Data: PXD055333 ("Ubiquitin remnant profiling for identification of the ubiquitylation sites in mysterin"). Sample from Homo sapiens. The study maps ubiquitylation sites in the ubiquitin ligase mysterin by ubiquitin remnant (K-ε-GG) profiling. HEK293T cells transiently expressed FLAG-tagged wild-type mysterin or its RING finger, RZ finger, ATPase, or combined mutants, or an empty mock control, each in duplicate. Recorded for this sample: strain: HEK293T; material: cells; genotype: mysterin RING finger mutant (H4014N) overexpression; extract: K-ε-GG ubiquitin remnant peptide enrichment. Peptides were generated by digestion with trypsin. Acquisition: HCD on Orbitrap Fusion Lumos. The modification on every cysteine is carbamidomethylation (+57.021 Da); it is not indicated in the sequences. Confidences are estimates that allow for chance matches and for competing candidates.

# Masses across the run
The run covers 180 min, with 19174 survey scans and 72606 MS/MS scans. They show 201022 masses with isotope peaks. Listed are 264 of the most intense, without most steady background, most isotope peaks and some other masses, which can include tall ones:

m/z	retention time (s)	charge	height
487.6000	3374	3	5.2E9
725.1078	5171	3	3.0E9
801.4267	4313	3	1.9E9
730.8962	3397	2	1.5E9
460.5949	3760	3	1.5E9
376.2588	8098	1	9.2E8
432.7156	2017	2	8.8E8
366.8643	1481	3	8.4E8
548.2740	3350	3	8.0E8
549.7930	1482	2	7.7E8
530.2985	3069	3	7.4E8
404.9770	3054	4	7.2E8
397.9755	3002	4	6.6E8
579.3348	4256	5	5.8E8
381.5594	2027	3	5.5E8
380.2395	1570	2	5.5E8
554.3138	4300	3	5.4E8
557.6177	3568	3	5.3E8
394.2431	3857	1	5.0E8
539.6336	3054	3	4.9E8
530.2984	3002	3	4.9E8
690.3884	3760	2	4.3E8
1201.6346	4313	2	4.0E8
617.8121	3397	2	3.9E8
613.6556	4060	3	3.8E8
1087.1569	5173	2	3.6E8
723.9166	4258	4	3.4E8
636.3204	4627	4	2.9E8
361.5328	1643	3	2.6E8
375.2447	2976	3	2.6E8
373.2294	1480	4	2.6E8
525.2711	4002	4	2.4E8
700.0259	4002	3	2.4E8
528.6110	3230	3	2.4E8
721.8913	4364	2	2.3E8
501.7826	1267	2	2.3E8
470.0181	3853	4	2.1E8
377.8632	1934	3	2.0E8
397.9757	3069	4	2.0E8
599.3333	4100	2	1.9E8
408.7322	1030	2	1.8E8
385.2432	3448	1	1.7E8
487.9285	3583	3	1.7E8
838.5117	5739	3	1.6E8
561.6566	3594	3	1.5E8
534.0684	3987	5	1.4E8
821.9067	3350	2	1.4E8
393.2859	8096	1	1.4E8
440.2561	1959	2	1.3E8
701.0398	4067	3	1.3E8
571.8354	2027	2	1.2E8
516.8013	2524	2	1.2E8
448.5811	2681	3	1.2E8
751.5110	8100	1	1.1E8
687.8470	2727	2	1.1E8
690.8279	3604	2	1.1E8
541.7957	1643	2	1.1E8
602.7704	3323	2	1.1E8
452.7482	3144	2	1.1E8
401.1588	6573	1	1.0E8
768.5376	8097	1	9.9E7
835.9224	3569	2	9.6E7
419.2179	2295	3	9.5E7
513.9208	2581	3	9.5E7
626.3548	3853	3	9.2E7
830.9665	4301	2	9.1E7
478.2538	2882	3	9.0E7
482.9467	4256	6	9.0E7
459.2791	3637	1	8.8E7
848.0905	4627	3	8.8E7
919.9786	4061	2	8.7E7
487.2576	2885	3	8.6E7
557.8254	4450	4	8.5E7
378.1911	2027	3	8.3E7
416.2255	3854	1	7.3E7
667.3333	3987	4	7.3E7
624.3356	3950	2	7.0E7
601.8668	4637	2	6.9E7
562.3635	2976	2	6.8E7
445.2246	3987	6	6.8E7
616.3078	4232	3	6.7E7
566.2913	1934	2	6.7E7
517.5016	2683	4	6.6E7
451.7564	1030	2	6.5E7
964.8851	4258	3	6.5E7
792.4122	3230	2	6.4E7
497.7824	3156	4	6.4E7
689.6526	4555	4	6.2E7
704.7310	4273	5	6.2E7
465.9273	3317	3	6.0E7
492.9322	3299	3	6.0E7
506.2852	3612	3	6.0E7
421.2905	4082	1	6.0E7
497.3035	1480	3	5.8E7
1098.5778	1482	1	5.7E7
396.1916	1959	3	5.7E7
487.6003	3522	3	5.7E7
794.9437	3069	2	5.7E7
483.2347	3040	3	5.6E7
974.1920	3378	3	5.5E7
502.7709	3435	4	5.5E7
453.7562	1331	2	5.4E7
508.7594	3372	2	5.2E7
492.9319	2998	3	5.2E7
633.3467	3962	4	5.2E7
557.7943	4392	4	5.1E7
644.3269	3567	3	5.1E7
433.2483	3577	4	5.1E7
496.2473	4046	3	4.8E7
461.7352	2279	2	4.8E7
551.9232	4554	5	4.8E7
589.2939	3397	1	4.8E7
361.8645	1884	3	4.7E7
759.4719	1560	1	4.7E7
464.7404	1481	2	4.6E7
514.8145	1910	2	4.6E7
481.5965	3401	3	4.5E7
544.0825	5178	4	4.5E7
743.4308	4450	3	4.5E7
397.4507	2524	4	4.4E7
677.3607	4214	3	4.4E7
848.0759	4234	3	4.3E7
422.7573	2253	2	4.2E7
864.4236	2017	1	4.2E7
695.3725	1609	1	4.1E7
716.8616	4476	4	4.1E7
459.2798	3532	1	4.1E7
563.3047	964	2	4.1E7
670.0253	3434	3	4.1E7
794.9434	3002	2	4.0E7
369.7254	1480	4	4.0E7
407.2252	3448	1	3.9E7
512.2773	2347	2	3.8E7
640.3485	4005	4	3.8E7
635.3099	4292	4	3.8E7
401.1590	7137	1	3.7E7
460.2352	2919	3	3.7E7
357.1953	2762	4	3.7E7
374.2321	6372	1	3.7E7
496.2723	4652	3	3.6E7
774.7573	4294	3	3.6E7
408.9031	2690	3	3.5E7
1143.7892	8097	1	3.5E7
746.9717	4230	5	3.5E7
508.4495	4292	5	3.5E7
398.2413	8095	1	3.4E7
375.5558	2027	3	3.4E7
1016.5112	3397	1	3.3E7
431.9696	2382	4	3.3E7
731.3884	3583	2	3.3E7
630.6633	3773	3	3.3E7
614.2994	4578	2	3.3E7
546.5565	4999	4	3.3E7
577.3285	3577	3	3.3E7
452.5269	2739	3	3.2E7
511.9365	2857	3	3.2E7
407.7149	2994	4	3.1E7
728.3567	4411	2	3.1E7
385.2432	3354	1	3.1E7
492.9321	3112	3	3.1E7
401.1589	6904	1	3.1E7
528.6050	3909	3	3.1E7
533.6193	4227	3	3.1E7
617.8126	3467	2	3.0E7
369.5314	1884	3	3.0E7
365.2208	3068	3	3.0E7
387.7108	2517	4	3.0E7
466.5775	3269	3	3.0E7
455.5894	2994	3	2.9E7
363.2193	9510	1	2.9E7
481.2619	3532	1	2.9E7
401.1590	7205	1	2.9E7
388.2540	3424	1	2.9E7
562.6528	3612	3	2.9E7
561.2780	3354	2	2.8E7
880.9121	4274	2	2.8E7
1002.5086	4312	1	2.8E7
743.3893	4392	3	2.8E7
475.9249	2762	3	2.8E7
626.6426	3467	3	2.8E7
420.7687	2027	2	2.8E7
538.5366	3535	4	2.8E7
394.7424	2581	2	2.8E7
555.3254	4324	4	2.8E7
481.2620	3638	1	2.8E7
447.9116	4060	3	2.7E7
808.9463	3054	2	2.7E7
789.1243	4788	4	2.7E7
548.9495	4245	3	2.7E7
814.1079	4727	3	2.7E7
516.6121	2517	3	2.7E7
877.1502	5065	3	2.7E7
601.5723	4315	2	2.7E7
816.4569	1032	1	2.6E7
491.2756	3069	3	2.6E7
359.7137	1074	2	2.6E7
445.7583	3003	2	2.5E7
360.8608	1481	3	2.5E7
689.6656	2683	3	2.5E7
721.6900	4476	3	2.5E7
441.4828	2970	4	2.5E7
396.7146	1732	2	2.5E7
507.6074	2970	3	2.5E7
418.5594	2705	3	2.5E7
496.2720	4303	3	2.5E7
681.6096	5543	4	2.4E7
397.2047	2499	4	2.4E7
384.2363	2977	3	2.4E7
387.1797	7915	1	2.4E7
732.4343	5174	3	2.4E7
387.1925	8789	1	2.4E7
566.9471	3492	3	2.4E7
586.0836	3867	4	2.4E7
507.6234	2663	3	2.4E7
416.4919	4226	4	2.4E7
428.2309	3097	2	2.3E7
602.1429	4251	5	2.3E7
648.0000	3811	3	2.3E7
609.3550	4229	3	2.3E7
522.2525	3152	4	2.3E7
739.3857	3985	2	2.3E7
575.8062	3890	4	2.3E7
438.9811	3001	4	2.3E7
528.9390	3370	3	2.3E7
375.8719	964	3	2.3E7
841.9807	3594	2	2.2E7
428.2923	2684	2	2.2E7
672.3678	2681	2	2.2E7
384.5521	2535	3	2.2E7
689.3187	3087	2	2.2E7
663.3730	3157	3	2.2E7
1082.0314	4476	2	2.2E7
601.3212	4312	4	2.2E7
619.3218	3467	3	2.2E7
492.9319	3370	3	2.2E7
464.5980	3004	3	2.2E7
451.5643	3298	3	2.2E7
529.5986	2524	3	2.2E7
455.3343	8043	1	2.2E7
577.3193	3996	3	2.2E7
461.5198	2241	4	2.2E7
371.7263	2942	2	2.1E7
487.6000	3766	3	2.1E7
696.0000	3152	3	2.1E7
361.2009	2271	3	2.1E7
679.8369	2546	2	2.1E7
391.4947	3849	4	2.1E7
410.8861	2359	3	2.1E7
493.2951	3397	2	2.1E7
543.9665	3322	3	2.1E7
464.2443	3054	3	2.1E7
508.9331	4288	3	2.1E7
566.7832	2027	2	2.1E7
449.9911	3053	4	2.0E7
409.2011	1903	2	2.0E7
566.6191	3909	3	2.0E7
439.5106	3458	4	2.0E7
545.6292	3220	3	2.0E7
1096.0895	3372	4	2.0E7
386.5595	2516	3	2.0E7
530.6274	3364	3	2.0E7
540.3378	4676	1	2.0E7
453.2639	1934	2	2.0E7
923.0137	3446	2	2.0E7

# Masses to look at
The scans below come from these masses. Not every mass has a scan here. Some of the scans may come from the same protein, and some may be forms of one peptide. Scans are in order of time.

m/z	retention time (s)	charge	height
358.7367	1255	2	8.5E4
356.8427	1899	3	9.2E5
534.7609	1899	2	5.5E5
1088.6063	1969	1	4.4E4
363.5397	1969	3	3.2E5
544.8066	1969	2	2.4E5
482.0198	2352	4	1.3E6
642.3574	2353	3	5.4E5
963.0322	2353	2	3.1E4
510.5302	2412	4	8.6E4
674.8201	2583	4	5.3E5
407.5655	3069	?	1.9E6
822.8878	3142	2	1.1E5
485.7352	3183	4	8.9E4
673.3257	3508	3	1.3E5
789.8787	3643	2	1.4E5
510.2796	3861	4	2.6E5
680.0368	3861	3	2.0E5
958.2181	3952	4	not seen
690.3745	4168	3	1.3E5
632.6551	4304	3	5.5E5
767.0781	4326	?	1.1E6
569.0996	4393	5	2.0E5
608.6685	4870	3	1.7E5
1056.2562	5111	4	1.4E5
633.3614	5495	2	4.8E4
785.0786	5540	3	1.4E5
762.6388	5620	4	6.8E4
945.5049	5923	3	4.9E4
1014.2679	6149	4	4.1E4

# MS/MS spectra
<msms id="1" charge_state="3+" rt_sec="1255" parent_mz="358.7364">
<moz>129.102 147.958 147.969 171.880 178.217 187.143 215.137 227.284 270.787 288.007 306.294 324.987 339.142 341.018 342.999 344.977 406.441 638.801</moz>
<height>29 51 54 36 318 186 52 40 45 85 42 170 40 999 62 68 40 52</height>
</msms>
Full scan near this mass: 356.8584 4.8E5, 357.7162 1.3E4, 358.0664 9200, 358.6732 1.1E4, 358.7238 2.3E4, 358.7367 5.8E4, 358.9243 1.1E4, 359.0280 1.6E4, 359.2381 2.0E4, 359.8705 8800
Proposed sequence: no reliable match

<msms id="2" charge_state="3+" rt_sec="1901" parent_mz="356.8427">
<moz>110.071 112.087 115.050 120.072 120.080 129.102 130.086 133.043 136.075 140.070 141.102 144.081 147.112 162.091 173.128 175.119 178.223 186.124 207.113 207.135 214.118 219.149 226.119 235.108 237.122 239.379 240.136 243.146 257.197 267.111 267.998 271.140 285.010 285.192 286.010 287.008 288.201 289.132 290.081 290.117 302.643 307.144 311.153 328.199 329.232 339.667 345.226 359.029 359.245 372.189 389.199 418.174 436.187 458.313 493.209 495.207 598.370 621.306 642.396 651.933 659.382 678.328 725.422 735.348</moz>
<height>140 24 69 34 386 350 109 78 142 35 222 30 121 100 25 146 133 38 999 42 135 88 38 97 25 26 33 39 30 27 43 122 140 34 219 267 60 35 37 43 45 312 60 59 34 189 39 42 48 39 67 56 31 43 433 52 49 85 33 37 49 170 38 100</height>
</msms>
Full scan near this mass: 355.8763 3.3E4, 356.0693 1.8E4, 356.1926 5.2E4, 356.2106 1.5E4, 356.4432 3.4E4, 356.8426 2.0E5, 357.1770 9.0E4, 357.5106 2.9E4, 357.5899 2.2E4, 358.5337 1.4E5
Proposed sequence: SFVK[+114.0429]GECK
How sure: 0.99
Next best: -
Source protein: Zinc finger CCCH-type antiviral protein 1-like (ZC3HAV1L, Q96H79)
Labelled peaks: [(120.08, "imm(F)"), (129.10, "y1-H2O"), (130.09, "y1-NH3"), (133.04, "imm(C(cam))"), (147.11, "y1"), (207.11, "a2"), (235.11, "b2"), (289.13, "y2-H2O"), (290.12, "y2-NH3"), (307.14, "y2"), (418.17, "y3-H2O"), (436.19, "y3"), (493.21, "y4"), (735.35, "y5")]

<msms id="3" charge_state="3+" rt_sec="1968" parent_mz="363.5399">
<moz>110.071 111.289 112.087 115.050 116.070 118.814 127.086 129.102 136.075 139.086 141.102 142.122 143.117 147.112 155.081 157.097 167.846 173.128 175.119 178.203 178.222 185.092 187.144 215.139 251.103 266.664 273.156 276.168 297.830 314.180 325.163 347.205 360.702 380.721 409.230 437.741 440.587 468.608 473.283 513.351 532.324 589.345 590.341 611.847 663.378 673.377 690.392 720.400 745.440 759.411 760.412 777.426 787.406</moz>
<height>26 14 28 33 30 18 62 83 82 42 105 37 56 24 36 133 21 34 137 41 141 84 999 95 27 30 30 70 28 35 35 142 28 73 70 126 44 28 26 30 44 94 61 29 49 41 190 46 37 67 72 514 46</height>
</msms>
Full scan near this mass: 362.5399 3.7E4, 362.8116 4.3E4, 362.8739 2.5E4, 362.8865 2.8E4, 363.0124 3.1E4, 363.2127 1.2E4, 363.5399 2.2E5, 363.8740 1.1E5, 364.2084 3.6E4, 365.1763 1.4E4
Proposed sequence: TLPSTK[+114.0429]ATR
How sure: 0.99
Next best: -
Source protein: E3 ubiquitin/ISG15 ligase TRIM25 (TRIM25, Q14258)
Labelled peaks: [(112.09, "imm(R-NH3)"), (157.10, "internal PS-CO"), (175.12, "y1"), (185.09, "internal PS"), (187.14, "a2"), (215.14, "b2"), (276.17, "y2"), (347.21, "y3"), (437.74, "y7^2+"), (589.35, "y4"), (690.39, "y5"), (759.41, "y6-H2O"), (777.43, "y6")]

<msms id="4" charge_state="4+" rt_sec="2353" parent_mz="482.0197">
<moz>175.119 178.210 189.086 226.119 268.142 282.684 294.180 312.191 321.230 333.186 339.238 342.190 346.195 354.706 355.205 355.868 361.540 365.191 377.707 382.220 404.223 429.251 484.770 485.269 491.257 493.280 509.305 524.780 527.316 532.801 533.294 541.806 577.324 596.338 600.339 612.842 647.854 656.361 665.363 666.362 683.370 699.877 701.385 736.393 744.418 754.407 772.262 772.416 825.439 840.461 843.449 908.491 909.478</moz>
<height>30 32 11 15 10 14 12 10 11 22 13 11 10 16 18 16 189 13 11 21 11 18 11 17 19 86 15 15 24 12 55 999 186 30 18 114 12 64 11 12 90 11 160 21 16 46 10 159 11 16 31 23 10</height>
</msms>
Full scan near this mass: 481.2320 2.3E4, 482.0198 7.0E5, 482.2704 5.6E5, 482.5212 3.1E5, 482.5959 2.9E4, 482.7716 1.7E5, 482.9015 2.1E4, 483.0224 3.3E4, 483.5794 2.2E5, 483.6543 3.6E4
Proposed sequence: KPLTSSSAAPQRPISTQR
How sure: 0.99
Next best: -
Source protein: Microtubule-associated protein RP/EB family member 1 (MAPRE1, Q15691)
Labelled peaks: [(175.12, "y1"), (189.09, "internal TS"), (226.12, "internal PQ"), (294.18, "internal PLT-H2O"), (312.19, "internal PLT"), (321.23, "b3-H2O"), (339.24, "b3"), (342.19, "b7-H2O^2+"), (361.54, "y9^3+"), (377.71, "b8-H2O^2+"), (382.22, "internal PQR"), (404.22, "y3"), (429.25, "y7^2+"), (484.77, "y8-NH3^2+"), (491.26, "y4"), (493.28, "y8^2+"), (509.31, "b5-H2O"), (527.32, "b5"), (532.80, "y9-H2O^2+"), (533.29, "y9-NH3^2+"), (541.81, "y9^2+"), (577.32, "y10^2+"), (596.34, "b6-H2O"), (612.84, "b12^2+"), (647.85, "y12-NH3^2+"), (656.36, "y12^2+"), (683.37, "b7-H2O"), (699.88, "y13^2+"), (701.39, "b7"), (754.41, "b8-H2O"), (772.42, "b8"), (825.44, "b9-H2O"), (840.46, "y7-NH3"), (843.45, "b9")]

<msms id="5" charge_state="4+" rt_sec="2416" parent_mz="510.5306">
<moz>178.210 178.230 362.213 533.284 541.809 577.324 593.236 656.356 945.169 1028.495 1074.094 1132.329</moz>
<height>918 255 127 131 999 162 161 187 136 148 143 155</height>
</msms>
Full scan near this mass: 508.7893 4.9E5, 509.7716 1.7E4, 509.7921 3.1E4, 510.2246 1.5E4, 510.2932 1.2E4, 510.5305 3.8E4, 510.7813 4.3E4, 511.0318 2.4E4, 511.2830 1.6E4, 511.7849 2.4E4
Relative to scan 4, the neutral mass is about 114.04 Da heavier. Recurring here: scan 4's y9^2+, y10^2+ and y12^2+.
Proposed sequence: K[+114.0429]PLTSSSAAPQRPISTQR
How sure: 0.60
Next best: something unlisted (prob. 0.40)
Source protein: Microtubule-associated protein RP/EB family member 1 (MAPRE1, Q15691), if the peptide is right
Labelled peaks: [(533.28, "y9-NH3^2+"), (541.81, "y9^2+"), (577.32, "y10^2+"), (656.36, "y12^2+")]

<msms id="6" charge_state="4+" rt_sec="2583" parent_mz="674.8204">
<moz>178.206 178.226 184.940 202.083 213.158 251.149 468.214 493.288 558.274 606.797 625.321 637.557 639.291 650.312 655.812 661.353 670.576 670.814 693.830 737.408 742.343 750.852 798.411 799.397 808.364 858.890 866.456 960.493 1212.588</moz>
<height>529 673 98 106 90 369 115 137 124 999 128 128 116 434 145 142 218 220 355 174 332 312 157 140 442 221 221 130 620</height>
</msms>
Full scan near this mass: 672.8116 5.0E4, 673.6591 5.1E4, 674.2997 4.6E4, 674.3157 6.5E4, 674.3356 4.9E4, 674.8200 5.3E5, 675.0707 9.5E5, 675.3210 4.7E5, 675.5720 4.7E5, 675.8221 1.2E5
Proposed sequence: LHK[+114.0429]MLENTDNSSPSTEHSQGLEK
How sure: 0.99
Next best: -
Source protein: Zinc finger CCCH-type antiviral protein 1-like (ZC3HAV1L, Q96H79)
Labelled peaks: [(202.08, "internal NS"), (251.15, "b2"), (493.29, "b3"), (558.27, "y10^2+"), (606.80, "y11^2+"), (650.31, "y12^2+"), (655.81, "b10^2+"), (661.35, "y6"), (693.83, "y13^2+"), (737.41, "b5"), (742.34, "y14-NH3^2+"), (750.85, "y14^2+"), (798.41, "y7"), (808.36, "y15^2+"), (858.89, "y16^2+"), (866.46, "b6"), (1212.59, "y11")]

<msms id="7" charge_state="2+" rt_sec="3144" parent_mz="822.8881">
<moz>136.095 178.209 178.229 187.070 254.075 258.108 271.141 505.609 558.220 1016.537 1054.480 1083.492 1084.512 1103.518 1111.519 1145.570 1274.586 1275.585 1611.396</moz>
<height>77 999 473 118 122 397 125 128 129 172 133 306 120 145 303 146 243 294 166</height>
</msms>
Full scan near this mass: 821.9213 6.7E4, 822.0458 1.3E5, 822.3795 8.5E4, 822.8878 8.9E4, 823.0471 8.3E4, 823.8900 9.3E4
Proposed sequence: GEALYGYCNLK[+114.0429]DK
How sure: 0.75
Next best: GEALYGYCNLKDK[+114.0429] (prob. 0.15)
Source protein: Zinc finger CCCH-type antiviral protein 1-like (ZC3HAV1L, Q96H79)
Labelled peaks for the first candidate: [(187.07, "b2"), (258.11, "b3"), (1054.48, "y7"), (1111.52, "y8"), (1274.59, "y9"), (1275.59, "y9 M+1")]

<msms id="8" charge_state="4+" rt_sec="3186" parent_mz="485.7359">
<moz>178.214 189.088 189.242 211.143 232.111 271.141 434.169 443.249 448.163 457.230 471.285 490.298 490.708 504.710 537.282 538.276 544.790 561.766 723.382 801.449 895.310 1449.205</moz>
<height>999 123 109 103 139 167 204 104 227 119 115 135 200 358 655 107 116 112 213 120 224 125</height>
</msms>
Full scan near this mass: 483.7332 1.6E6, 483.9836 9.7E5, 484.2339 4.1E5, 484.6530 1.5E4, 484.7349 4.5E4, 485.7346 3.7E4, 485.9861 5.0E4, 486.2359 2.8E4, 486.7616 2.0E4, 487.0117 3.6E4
Proposed sequence: CVDDHMHLIPTMTK[+114.0429]K
How sure: 0.50
Next best: CVDDHMHLIPTMTKK[+114.0429] (prob. 0.10); something unlisted (prob. 0.40)
Source protein: Protein FAM136A (FAM136A, Q96C01), if the peptide is right
Labelled peaks for the first candidate: [(232.11, "a2"), (448.16, "b7^2+"), (490.30, "y3"), (504.71, "b8^2+"), (895.31, "b7")]

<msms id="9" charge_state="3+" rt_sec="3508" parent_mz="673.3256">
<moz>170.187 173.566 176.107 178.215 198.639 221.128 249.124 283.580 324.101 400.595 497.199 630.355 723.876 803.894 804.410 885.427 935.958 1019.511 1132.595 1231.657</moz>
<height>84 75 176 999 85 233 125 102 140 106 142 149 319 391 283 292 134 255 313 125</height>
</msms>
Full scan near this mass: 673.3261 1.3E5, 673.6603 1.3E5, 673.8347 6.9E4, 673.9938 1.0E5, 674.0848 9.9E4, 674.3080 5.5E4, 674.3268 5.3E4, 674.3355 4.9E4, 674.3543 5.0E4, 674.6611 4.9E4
Proposed sequence: FTYCSQVLGLHCYK[+114.0429]K
How sure: 0.80
Next best: FTYCSQVLGLHCYKK[+114.0429] (prob. 0.20)
Source protein: E3 ubiquitin/ISG15 ligase TRIM25 (TRIM25, Q14258)
Labelled peaks for the first candidate: [(221.13, "a2"), (249.12, "b2"), (324.10, "internal YC"), (723.88, "y11^2+"), (803.89, "y12^2+"), (885.43, "y13^2+"), (935.96, "y14^2+"), (1019.51, "y7"), (1132.60, "y8"), (1231.66, "y9")]

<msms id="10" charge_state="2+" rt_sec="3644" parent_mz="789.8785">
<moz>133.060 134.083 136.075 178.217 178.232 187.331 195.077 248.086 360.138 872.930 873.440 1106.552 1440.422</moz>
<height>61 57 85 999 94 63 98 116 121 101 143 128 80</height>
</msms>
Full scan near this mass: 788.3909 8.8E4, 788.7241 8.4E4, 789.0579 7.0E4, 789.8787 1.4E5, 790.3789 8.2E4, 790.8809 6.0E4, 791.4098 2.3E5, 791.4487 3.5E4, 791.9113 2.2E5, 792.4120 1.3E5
Proposed sequence: ETEISLK[+114.0429]DSTLDN
How sure: 0.90
Next best: -
Source protein: PC4 and SFRS1-interacting protein (PSIP1, O75475)
Labelled peaks: [(133.06, "y1"), (248.09, "y2"), (360.14, "b3"), (1106.55, "y9")]

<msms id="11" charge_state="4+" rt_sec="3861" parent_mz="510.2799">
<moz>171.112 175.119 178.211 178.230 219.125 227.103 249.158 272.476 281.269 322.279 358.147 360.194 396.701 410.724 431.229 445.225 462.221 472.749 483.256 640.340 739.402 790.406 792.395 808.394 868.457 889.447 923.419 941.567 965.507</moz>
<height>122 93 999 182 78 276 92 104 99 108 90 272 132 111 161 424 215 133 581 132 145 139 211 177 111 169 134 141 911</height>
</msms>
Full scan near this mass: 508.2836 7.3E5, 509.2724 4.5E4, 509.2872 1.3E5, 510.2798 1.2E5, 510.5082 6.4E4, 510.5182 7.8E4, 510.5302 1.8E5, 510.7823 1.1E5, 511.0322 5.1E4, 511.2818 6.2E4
Proposed sequence: GISTK[+114.0429]PVYIPEVELNHK
How sure: 0.90
Next best: -
Source protein: E3 ubiquitin/ISG15 ligase TRIM25 (TRIM25, Q14258)
Labelled peaks: [(171.11, "b2"), (360.19, "y9^3+"), (483.26, "y8^2+"), (640.34, "y5"), (739.40, "y6"), (868.46, "y7"), (965.51, "y8")]

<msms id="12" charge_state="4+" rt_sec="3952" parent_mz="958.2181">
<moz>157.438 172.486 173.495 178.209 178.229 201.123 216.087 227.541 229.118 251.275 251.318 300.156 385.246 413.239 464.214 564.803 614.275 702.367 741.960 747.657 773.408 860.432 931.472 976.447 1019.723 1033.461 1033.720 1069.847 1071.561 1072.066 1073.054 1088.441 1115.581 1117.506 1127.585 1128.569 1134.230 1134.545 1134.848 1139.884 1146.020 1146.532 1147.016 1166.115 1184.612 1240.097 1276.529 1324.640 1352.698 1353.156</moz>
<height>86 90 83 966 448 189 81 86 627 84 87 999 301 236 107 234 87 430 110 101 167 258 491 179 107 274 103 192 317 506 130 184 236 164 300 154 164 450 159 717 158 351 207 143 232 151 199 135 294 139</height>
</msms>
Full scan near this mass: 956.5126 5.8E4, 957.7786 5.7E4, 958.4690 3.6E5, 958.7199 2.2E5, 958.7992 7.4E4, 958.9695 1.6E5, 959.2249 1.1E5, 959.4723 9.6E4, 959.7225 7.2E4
Proposed sequence: VEAIPNCK[+114.0429]SEEETSPLVTHQNPAGPVASAPELESK
How sure: 0.90
Next best: -
Source protein: Neutral amino acid transporter A (SLC1A4, P43007)
Labelled peaks: [(201.12, "a2"), (229.12, "b2"), (300.16, "b3"), (385.25, "a4"), (413.24, "b4"), (702.37, "y6"), (773.41, "y7"), (860.43, "y8"), (931.47, "y9"), (1071.56, "y21^2+"), (1072.07, "y21^2+ M+1"), (1127.59, "y11"), (1139.88, "y31^3+"), (1184.61, "y12"), (1352.70, "y14")]

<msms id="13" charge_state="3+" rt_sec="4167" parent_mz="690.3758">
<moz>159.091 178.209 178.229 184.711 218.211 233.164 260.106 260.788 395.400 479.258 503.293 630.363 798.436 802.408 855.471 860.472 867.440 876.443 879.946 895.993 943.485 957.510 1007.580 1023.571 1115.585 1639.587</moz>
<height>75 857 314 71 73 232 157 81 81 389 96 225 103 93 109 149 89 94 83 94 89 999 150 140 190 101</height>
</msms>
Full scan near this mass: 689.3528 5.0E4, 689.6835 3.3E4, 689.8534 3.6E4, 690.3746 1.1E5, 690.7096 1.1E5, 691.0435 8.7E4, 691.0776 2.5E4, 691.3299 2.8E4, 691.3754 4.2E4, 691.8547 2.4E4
Proposed sequence: FIK[+114.0429]TPPGVSAPTEPLLCK
How sure: 0.90
Next best: -
Source protein: RNA-binding motif, single-stranded-interacting protein 1 (RBMS1, P29558)
Labelled peaks: [(233.16, "a2"), (479.26, "y8^2+"), (503.29, "b3"), (630.36, "y5"), (798.44, "b6"), (855.47, "b7"), (895.99, "y16-H2O^2+"), (957.51, "y8"), (1023.57, "b9-H2O"), (1115.59, "y10")]

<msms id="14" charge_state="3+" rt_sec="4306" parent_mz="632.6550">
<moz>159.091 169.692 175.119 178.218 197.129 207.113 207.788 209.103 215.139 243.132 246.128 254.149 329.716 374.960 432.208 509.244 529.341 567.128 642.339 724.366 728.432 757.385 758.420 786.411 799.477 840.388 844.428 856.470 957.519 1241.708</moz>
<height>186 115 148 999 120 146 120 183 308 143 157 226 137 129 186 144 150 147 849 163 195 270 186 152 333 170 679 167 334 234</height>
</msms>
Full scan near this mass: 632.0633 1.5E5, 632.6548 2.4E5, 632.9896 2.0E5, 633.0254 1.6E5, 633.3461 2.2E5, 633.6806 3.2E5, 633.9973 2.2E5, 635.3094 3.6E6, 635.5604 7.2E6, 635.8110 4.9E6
Proposed sequence: EISFAYEVLSNPEK[+114.0429]R
How sure: 0.90
Next best: -
Source protein: DnaJ homolog subfamily A member 2 (DNAJA2, O60884)
Labelled peaks: [(175.12, "y1"), (215.14, "a2"), (243.13, "b2"), (757.39, "y5"), (840.39, "b7"), (844.43, "y6"), (957.52, "y7")]

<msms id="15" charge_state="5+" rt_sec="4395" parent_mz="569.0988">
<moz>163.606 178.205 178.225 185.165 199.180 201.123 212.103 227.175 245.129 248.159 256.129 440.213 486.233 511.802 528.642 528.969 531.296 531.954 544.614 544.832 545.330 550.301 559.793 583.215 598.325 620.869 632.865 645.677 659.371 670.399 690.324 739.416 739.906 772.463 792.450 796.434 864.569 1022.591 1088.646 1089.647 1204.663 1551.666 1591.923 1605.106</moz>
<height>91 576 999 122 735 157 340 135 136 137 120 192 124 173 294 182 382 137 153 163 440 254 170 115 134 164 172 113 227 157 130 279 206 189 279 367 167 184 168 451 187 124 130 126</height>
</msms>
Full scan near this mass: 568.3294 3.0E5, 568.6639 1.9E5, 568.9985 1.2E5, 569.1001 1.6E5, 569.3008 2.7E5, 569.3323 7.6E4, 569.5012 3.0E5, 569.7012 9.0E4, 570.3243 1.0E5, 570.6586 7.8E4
Proposed sequence: VISHYAGQDATDPFVAFHINKGLVK[+114.0429]
How sure: 0.50
Next best: VISHYAGQDATDPFVAFHINK[+114.0429]GLVK (prob. 0.40)
Source protein: Acyl-CoA (8-3)-desaturase (FADS1, O60427)
Labelled peaks for the first candidate: [(185.17, "a2"), (486.23, "b9^2+"), (511.80, "y8^2+"), (528.64, "y13^3+"), (620.87, "y10^2+"), (670.40, "y11^2+"), (772.46, "y6"), (792.45, "y13^2+"), (1022.59, "y8")]

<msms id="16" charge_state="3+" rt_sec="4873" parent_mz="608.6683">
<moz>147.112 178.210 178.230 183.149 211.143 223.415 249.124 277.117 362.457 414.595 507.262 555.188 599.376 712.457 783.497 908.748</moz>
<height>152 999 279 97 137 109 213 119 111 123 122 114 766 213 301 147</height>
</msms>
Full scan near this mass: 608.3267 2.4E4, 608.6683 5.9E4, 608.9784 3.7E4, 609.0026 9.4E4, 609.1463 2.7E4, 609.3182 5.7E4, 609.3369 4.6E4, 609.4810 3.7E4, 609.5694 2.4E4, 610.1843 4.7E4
Proposed sequence: TGTGK[+114.0429]TFSFAIPLIEK
How sure: 0.90
Next best: -
Source protein: Nucleolar RNA helicase 2 (DDX21, Q9NR30)
Labelled peaks: [(147.11, "y1"), (599.38, "y5"), (712.46, "y6"), (783.50, "y7")]

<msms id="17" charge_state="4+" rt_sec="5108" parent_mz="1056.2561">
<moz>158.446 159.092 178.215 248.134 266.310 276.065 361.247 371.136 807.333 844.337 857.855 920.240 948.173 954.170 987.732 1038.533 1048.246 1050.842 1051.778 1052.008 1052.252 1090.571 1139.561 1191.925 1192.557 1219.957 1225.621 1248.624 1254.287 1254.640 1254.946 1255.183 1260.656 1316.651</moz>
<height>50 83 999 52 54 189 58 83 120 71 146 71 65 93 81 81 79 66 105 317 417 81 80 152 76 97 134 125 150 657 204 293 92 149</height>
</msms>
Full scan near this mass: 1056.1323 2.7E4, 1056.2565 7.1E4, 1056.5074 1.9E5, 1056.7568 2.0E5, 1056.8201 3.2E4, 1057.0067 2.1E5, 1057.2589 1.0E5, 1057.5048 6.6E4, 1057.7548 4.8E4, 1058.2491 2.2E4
Proposed sequence: DCWSTCTLSHDIHTPVNMQVLK[+114.0429]SHGLFGLNENQLR
How sure: 0.60
Next best: something unlisted (prob. 0.40)
Source protein: Zinc finger CCCH-type antiviral protein 1-like (ZC3HAV1L, Q96H79), if the peptide is right
Labelled peaks: [(159.09, "imm(W)"), (276.07, "b2"), (807.33, "b13^2+"), (857.86, "b14^2+"), (1052.01, "precursor-NH3^4+"), (1052.25, "precursor-NH3^4+ M+1"), (1090.57, "y9"), (1254.29, "y32^3+"), (1254.64, "y21^2+"), (1260.66, "y11")]

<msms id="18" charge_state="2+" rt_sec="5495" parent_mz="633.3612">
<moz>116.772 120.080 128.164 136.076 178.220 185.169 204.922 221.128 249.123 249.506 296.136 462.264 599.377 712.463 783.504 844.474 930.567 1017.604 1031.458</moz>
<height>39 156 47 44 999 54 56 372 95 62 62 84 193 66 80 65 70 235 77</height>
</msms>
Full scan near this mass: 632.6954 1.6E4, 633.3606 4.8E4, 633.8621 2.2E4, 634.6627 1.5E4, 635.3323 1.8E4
Compared with scan 16, this peptide measures about 558.28 Da lighter. Shared peaks include that scan's y5, y6 and y7.
Proposed sequence: TFSFAIPLIEK
How sure: 0.99
Next best: -
Source protein: Nucleolar RNA helicase 2 (DDX21, Q9NR30)
Labelled peaks: [(120.08, "imm(F)"), (221.13, "a2"), (249.12, "b2"), (599.38, "y5"), (712.46, "y6"), (783.50, "y7"), (930.57, "y8"), (1017.60, "y9")]

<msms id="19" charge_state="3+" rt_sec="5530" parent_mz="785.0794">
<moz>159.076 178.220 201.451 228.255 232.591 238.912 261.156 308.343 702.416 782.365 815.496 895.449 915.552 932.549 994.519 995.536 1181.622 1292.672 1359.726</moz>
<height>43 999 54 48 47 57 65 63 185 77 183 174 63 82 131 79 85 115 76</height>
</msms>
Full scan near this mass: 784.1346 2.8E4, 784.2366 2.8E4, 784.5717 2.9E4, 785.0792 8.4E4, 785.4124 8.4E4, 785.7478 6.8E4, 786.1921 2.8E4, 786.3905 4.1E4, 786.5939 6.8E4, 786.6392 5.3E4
Proposed sequence: FK[+114.0429]NMFLVGEGDSVITQVLNK
How sure: 0.90
Next best: -
Source protein: PC4 and SFRS1-interacting protein (PSIP1, O75475)
Labelled peaks: [(261.16, "y2"), (702.42, "y6"), (782.37, "b5"), (815.50, "y7"), (895.45, "b6"), (994.52, "b7"), (1359.73, "y13")]

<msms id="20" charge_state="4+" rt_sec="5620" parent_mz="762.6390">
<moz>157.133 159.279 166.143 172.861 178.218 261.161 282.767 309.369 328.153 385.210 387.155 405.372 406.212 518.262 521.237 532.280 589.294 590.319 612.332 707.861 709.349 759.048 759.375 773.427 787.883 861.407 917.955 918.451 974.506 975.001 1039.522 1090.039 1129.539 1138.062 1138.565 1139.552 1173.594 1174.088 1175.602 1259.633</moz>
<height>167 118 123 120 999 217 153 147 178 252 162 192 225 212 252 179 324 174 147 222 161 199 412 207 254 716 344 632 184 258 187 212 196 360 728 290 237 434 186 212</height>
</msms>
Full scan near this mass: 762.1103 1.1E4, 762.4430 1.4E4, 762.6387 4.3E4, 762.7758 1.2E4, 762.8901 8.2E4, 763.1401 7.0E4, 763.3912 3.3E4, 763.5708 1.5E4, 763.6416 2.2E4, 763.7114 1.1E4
Proposed sequence: IAEAFGIAPTEILFCTLNSHK[+114.0429]VDMQK
How sure: 0.90
Next best: -
Source protein: PDZ domain-containing protein GIPC3 (GIPC3, Q8TF64)
Labelled peaks: [(157.13, "a2"), (328.15, "internal PTE"), (385.21, "b4"), (406.21, "y3"), (521.24, "y4"), (532.28, "b5"), (589.29, "b6"), (707.86, "y11^2+"), (759.05, "y18^3+"), (773.43, "b8"), (787.88, "y12^2+"), (861.41, "y13^2+"), (917.96, "y14^2+"), (918.45, "y14^2+ M+1"), (974.51, "y15^2+"), (975.00, "y15^2+ M+1"), (1129.54, "y18-NH3^2+"), (1138.06, "y18^2+"), (1138.57, "y18^2+ M+1"), (1173.59, "y19^2+"), (1174.09, "y19^2+ M+1")]

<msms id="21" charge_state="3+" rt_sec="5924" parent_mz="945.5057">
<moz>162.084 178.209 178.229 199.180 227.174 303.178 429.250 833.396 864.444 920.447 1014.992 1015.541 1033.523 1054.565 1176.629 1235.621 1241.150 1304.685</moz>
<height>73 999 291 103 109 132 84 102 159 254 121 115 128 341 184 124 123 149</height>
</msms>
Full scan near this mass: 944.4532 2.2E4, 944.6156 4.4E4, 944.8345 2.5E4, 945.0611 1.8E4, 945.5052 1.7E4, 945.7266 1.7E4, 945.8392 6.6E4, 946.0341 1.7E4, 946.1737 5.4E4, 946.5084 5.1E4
Proposed sequence: LIEEK[+114.0429]GAVEALAAALAHISGATSVDQR
How sure: 0.60
Next best: something unlisted (prob. 0.40)
Source protein: Nucleolar RNA helicase 2 (DDX21, Q9NR30), if the peptide is right
Labelled peaks: [(199.18, "a2"), (227.17, "b2"), (303.18, "y2"), (833.40, "y8"), (920.45, "y9"), (1033.52, "y10"), (1054.57, "y22^2+"), (1304.69, "y25^2+")]

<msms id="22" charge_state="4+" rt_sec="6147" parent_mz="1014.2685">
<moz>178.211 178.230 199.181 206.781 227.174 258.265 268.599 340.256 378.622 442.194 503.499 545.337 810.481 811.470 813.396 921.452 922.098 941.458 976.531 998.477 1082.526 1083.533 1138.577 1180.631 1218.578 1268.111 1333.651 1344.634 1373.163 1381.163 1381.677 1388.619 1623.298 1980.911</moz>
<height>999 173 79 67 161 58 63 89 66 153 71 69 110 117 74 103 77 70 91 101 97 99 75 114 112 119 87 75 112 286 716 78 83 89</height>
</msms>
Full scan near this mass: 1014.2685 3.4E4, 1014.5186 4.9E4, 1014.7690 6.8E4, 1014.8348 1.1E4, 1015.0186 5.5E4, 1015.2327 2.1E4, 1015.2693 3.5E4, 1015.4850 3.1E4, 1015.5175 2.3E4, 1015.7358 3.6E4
Proposed sequence: ILLLQNDPCLLPEVCLLYNK[+114.0429]GEALYGYCNLKDK
How sure: 0.50
Next best: ILLLQNDPCLLPEVCLLYNKGEALYGYCNLK[+114.0429]DK (prob. 0.35); something unlisted (prob. 0.15)
Source protein: Zinc finger CCCH-type antiviral protein 1-like (ZC3HAV1L, Q96H79)
Labelled peaks for the first candidate: [(199.18, "a2"), (227.17, "b2"), (340.26, "b3"), (1138.58, "y18^2+"), (1180.63, "b10"), (1218.58, "y19^2+"), (1268.11, "y20^2+"), (1344.63, "y11"), (1381.16, "y22^2+")]

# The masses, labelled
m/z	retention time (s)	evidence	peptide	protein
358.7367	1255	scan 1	unknown	-
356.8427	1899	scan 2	SFVK[+114.0429]GECK	ZC3HAV1L
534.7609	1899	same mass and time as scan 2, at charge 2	SFVK[+114.0429]GECK	ZC3HAV1L
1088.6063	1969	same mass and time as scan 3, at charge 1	TLPSTK[+114.0429]ATR	TRIM25
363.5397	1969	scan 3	TLPSTK[+114.0429]ATR	TRIM25
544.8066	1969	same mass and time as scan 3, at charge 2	TLPSTK[+114.0429]ATR	TRIM25
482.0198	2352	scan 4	KPLTSSSAAPQRPISTQR	MAPRE1
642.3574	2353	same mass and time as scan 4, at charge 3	KPLTSSSAAPQRPISTQR	MAPRE1
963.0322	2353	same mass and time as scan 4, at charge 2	KPLTSSSAAPQRPISTQR	MAPRE1
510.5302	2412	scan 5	K[+114.0429]PLTSSSAAPQRPISTQR (uncertain)	MAPRE1, if the peptide is right
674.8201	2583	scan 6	LHK[+114.0429]MLENTDNSSPSTEHSQGLEK	ZC3HAV1L
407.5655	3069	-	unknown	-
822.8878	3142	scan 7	GEALYGYCNLK[+114.0429]DK (site uncertain)	ZC3HAV1L
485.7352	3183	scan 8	CVDDHMHLIPTMTK[+114.0429]K (only a guess)	FAM136A, if the peptide is right
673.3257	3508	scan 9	FTYCSQVLGLHCYK[+114.0429]K (site uncertain)	TRIM25
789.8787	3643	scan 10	ETEISLK[+114.0429]DSTLDN	PSIP1
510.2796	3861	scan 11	GISTK[+114.0429]PVYIPEVELNHK	TRIM25
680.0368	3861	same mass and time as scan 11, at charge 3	GISTK[+114.0429]PVYIPEVELNHK	TRIM25
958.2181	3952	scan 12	VEAIPNCK[+114.0429]SEEETSPLVTHQNPAGPVASAPELESK	SLC1A4
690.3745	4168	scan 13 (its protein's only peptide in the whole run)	FIK[+114.0429]TPPGVSAPTEPLLCK	RBMS1 (rests on one peptide)
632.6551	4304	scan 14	EISFAYEVLSNPEK[+114.0429]R	DNAJA2
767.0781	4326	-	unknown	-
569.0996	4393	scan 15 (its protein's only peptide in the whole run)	VISHYAGQDATDPFVAFHINKGLVK[+114.0429] (site uncertain)	FADS1 (rests on one peptide)
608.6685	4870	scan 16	TGTGK[+114.0429]TFSFAIPLIEK	DDX21
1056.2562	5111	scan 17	DCWSTCTLSHDIHTPVNMQVLK[+114.0429]SHGLFGLNENQLR (uncertain)	ZC3HAV1L, if the peptide is right
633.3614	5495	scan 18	TFSFAIPLIEK	DDX21
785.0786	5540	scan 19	FK[+114.0429]NMFLVGEGDSVITQVLNK	PSIP1
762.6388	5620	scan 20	IAEAFGIAPTEILFCTLNSHK[+114.0429]VDMQK	GIPC3
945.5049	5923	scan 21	LIEEK[+114.0429]GAVEALAAALAHISGATSVDQR (uncertain)	DDX21, if the peptide is right
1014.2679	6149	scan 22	ILLLQNDPCLLPEVCLLYNK[+114.0429]GEALYGYCNLKDK (site uncertain)	ZC3HAV1L

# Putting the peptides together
- Scans 2, 6, 7 and 22: 4 peptides of Zinc finger CCCH-type antiviral protein 1-like (ZC3HAV1L, Q96H79). These scans cover residues 155-187, 196-203 and 246-268 of its 300 residues. Scan 17 may belong here too.
- Scans 3, 9 and 11: 3 peptides of E3 ubiquitin/ISG15 ligase TRIM25 (TRIM25, Q14258). These scans cover residues 316-332, 495-509 and 568-576 of its 630 residues.
- Scans 10 and 19: 2 peptides of PC4 and SFRS1-interacting protein (PSIP1, O75475). These scans cover residues 423-442 and 518-530 of its 530 residues.
- Scans 16 and 18: 2 peptides of Nucleolar RNA helicase 2 (DDX21, Q9NR30). These scans cover residues 232-247 of its 783 residues. Scan 21 may belong here too.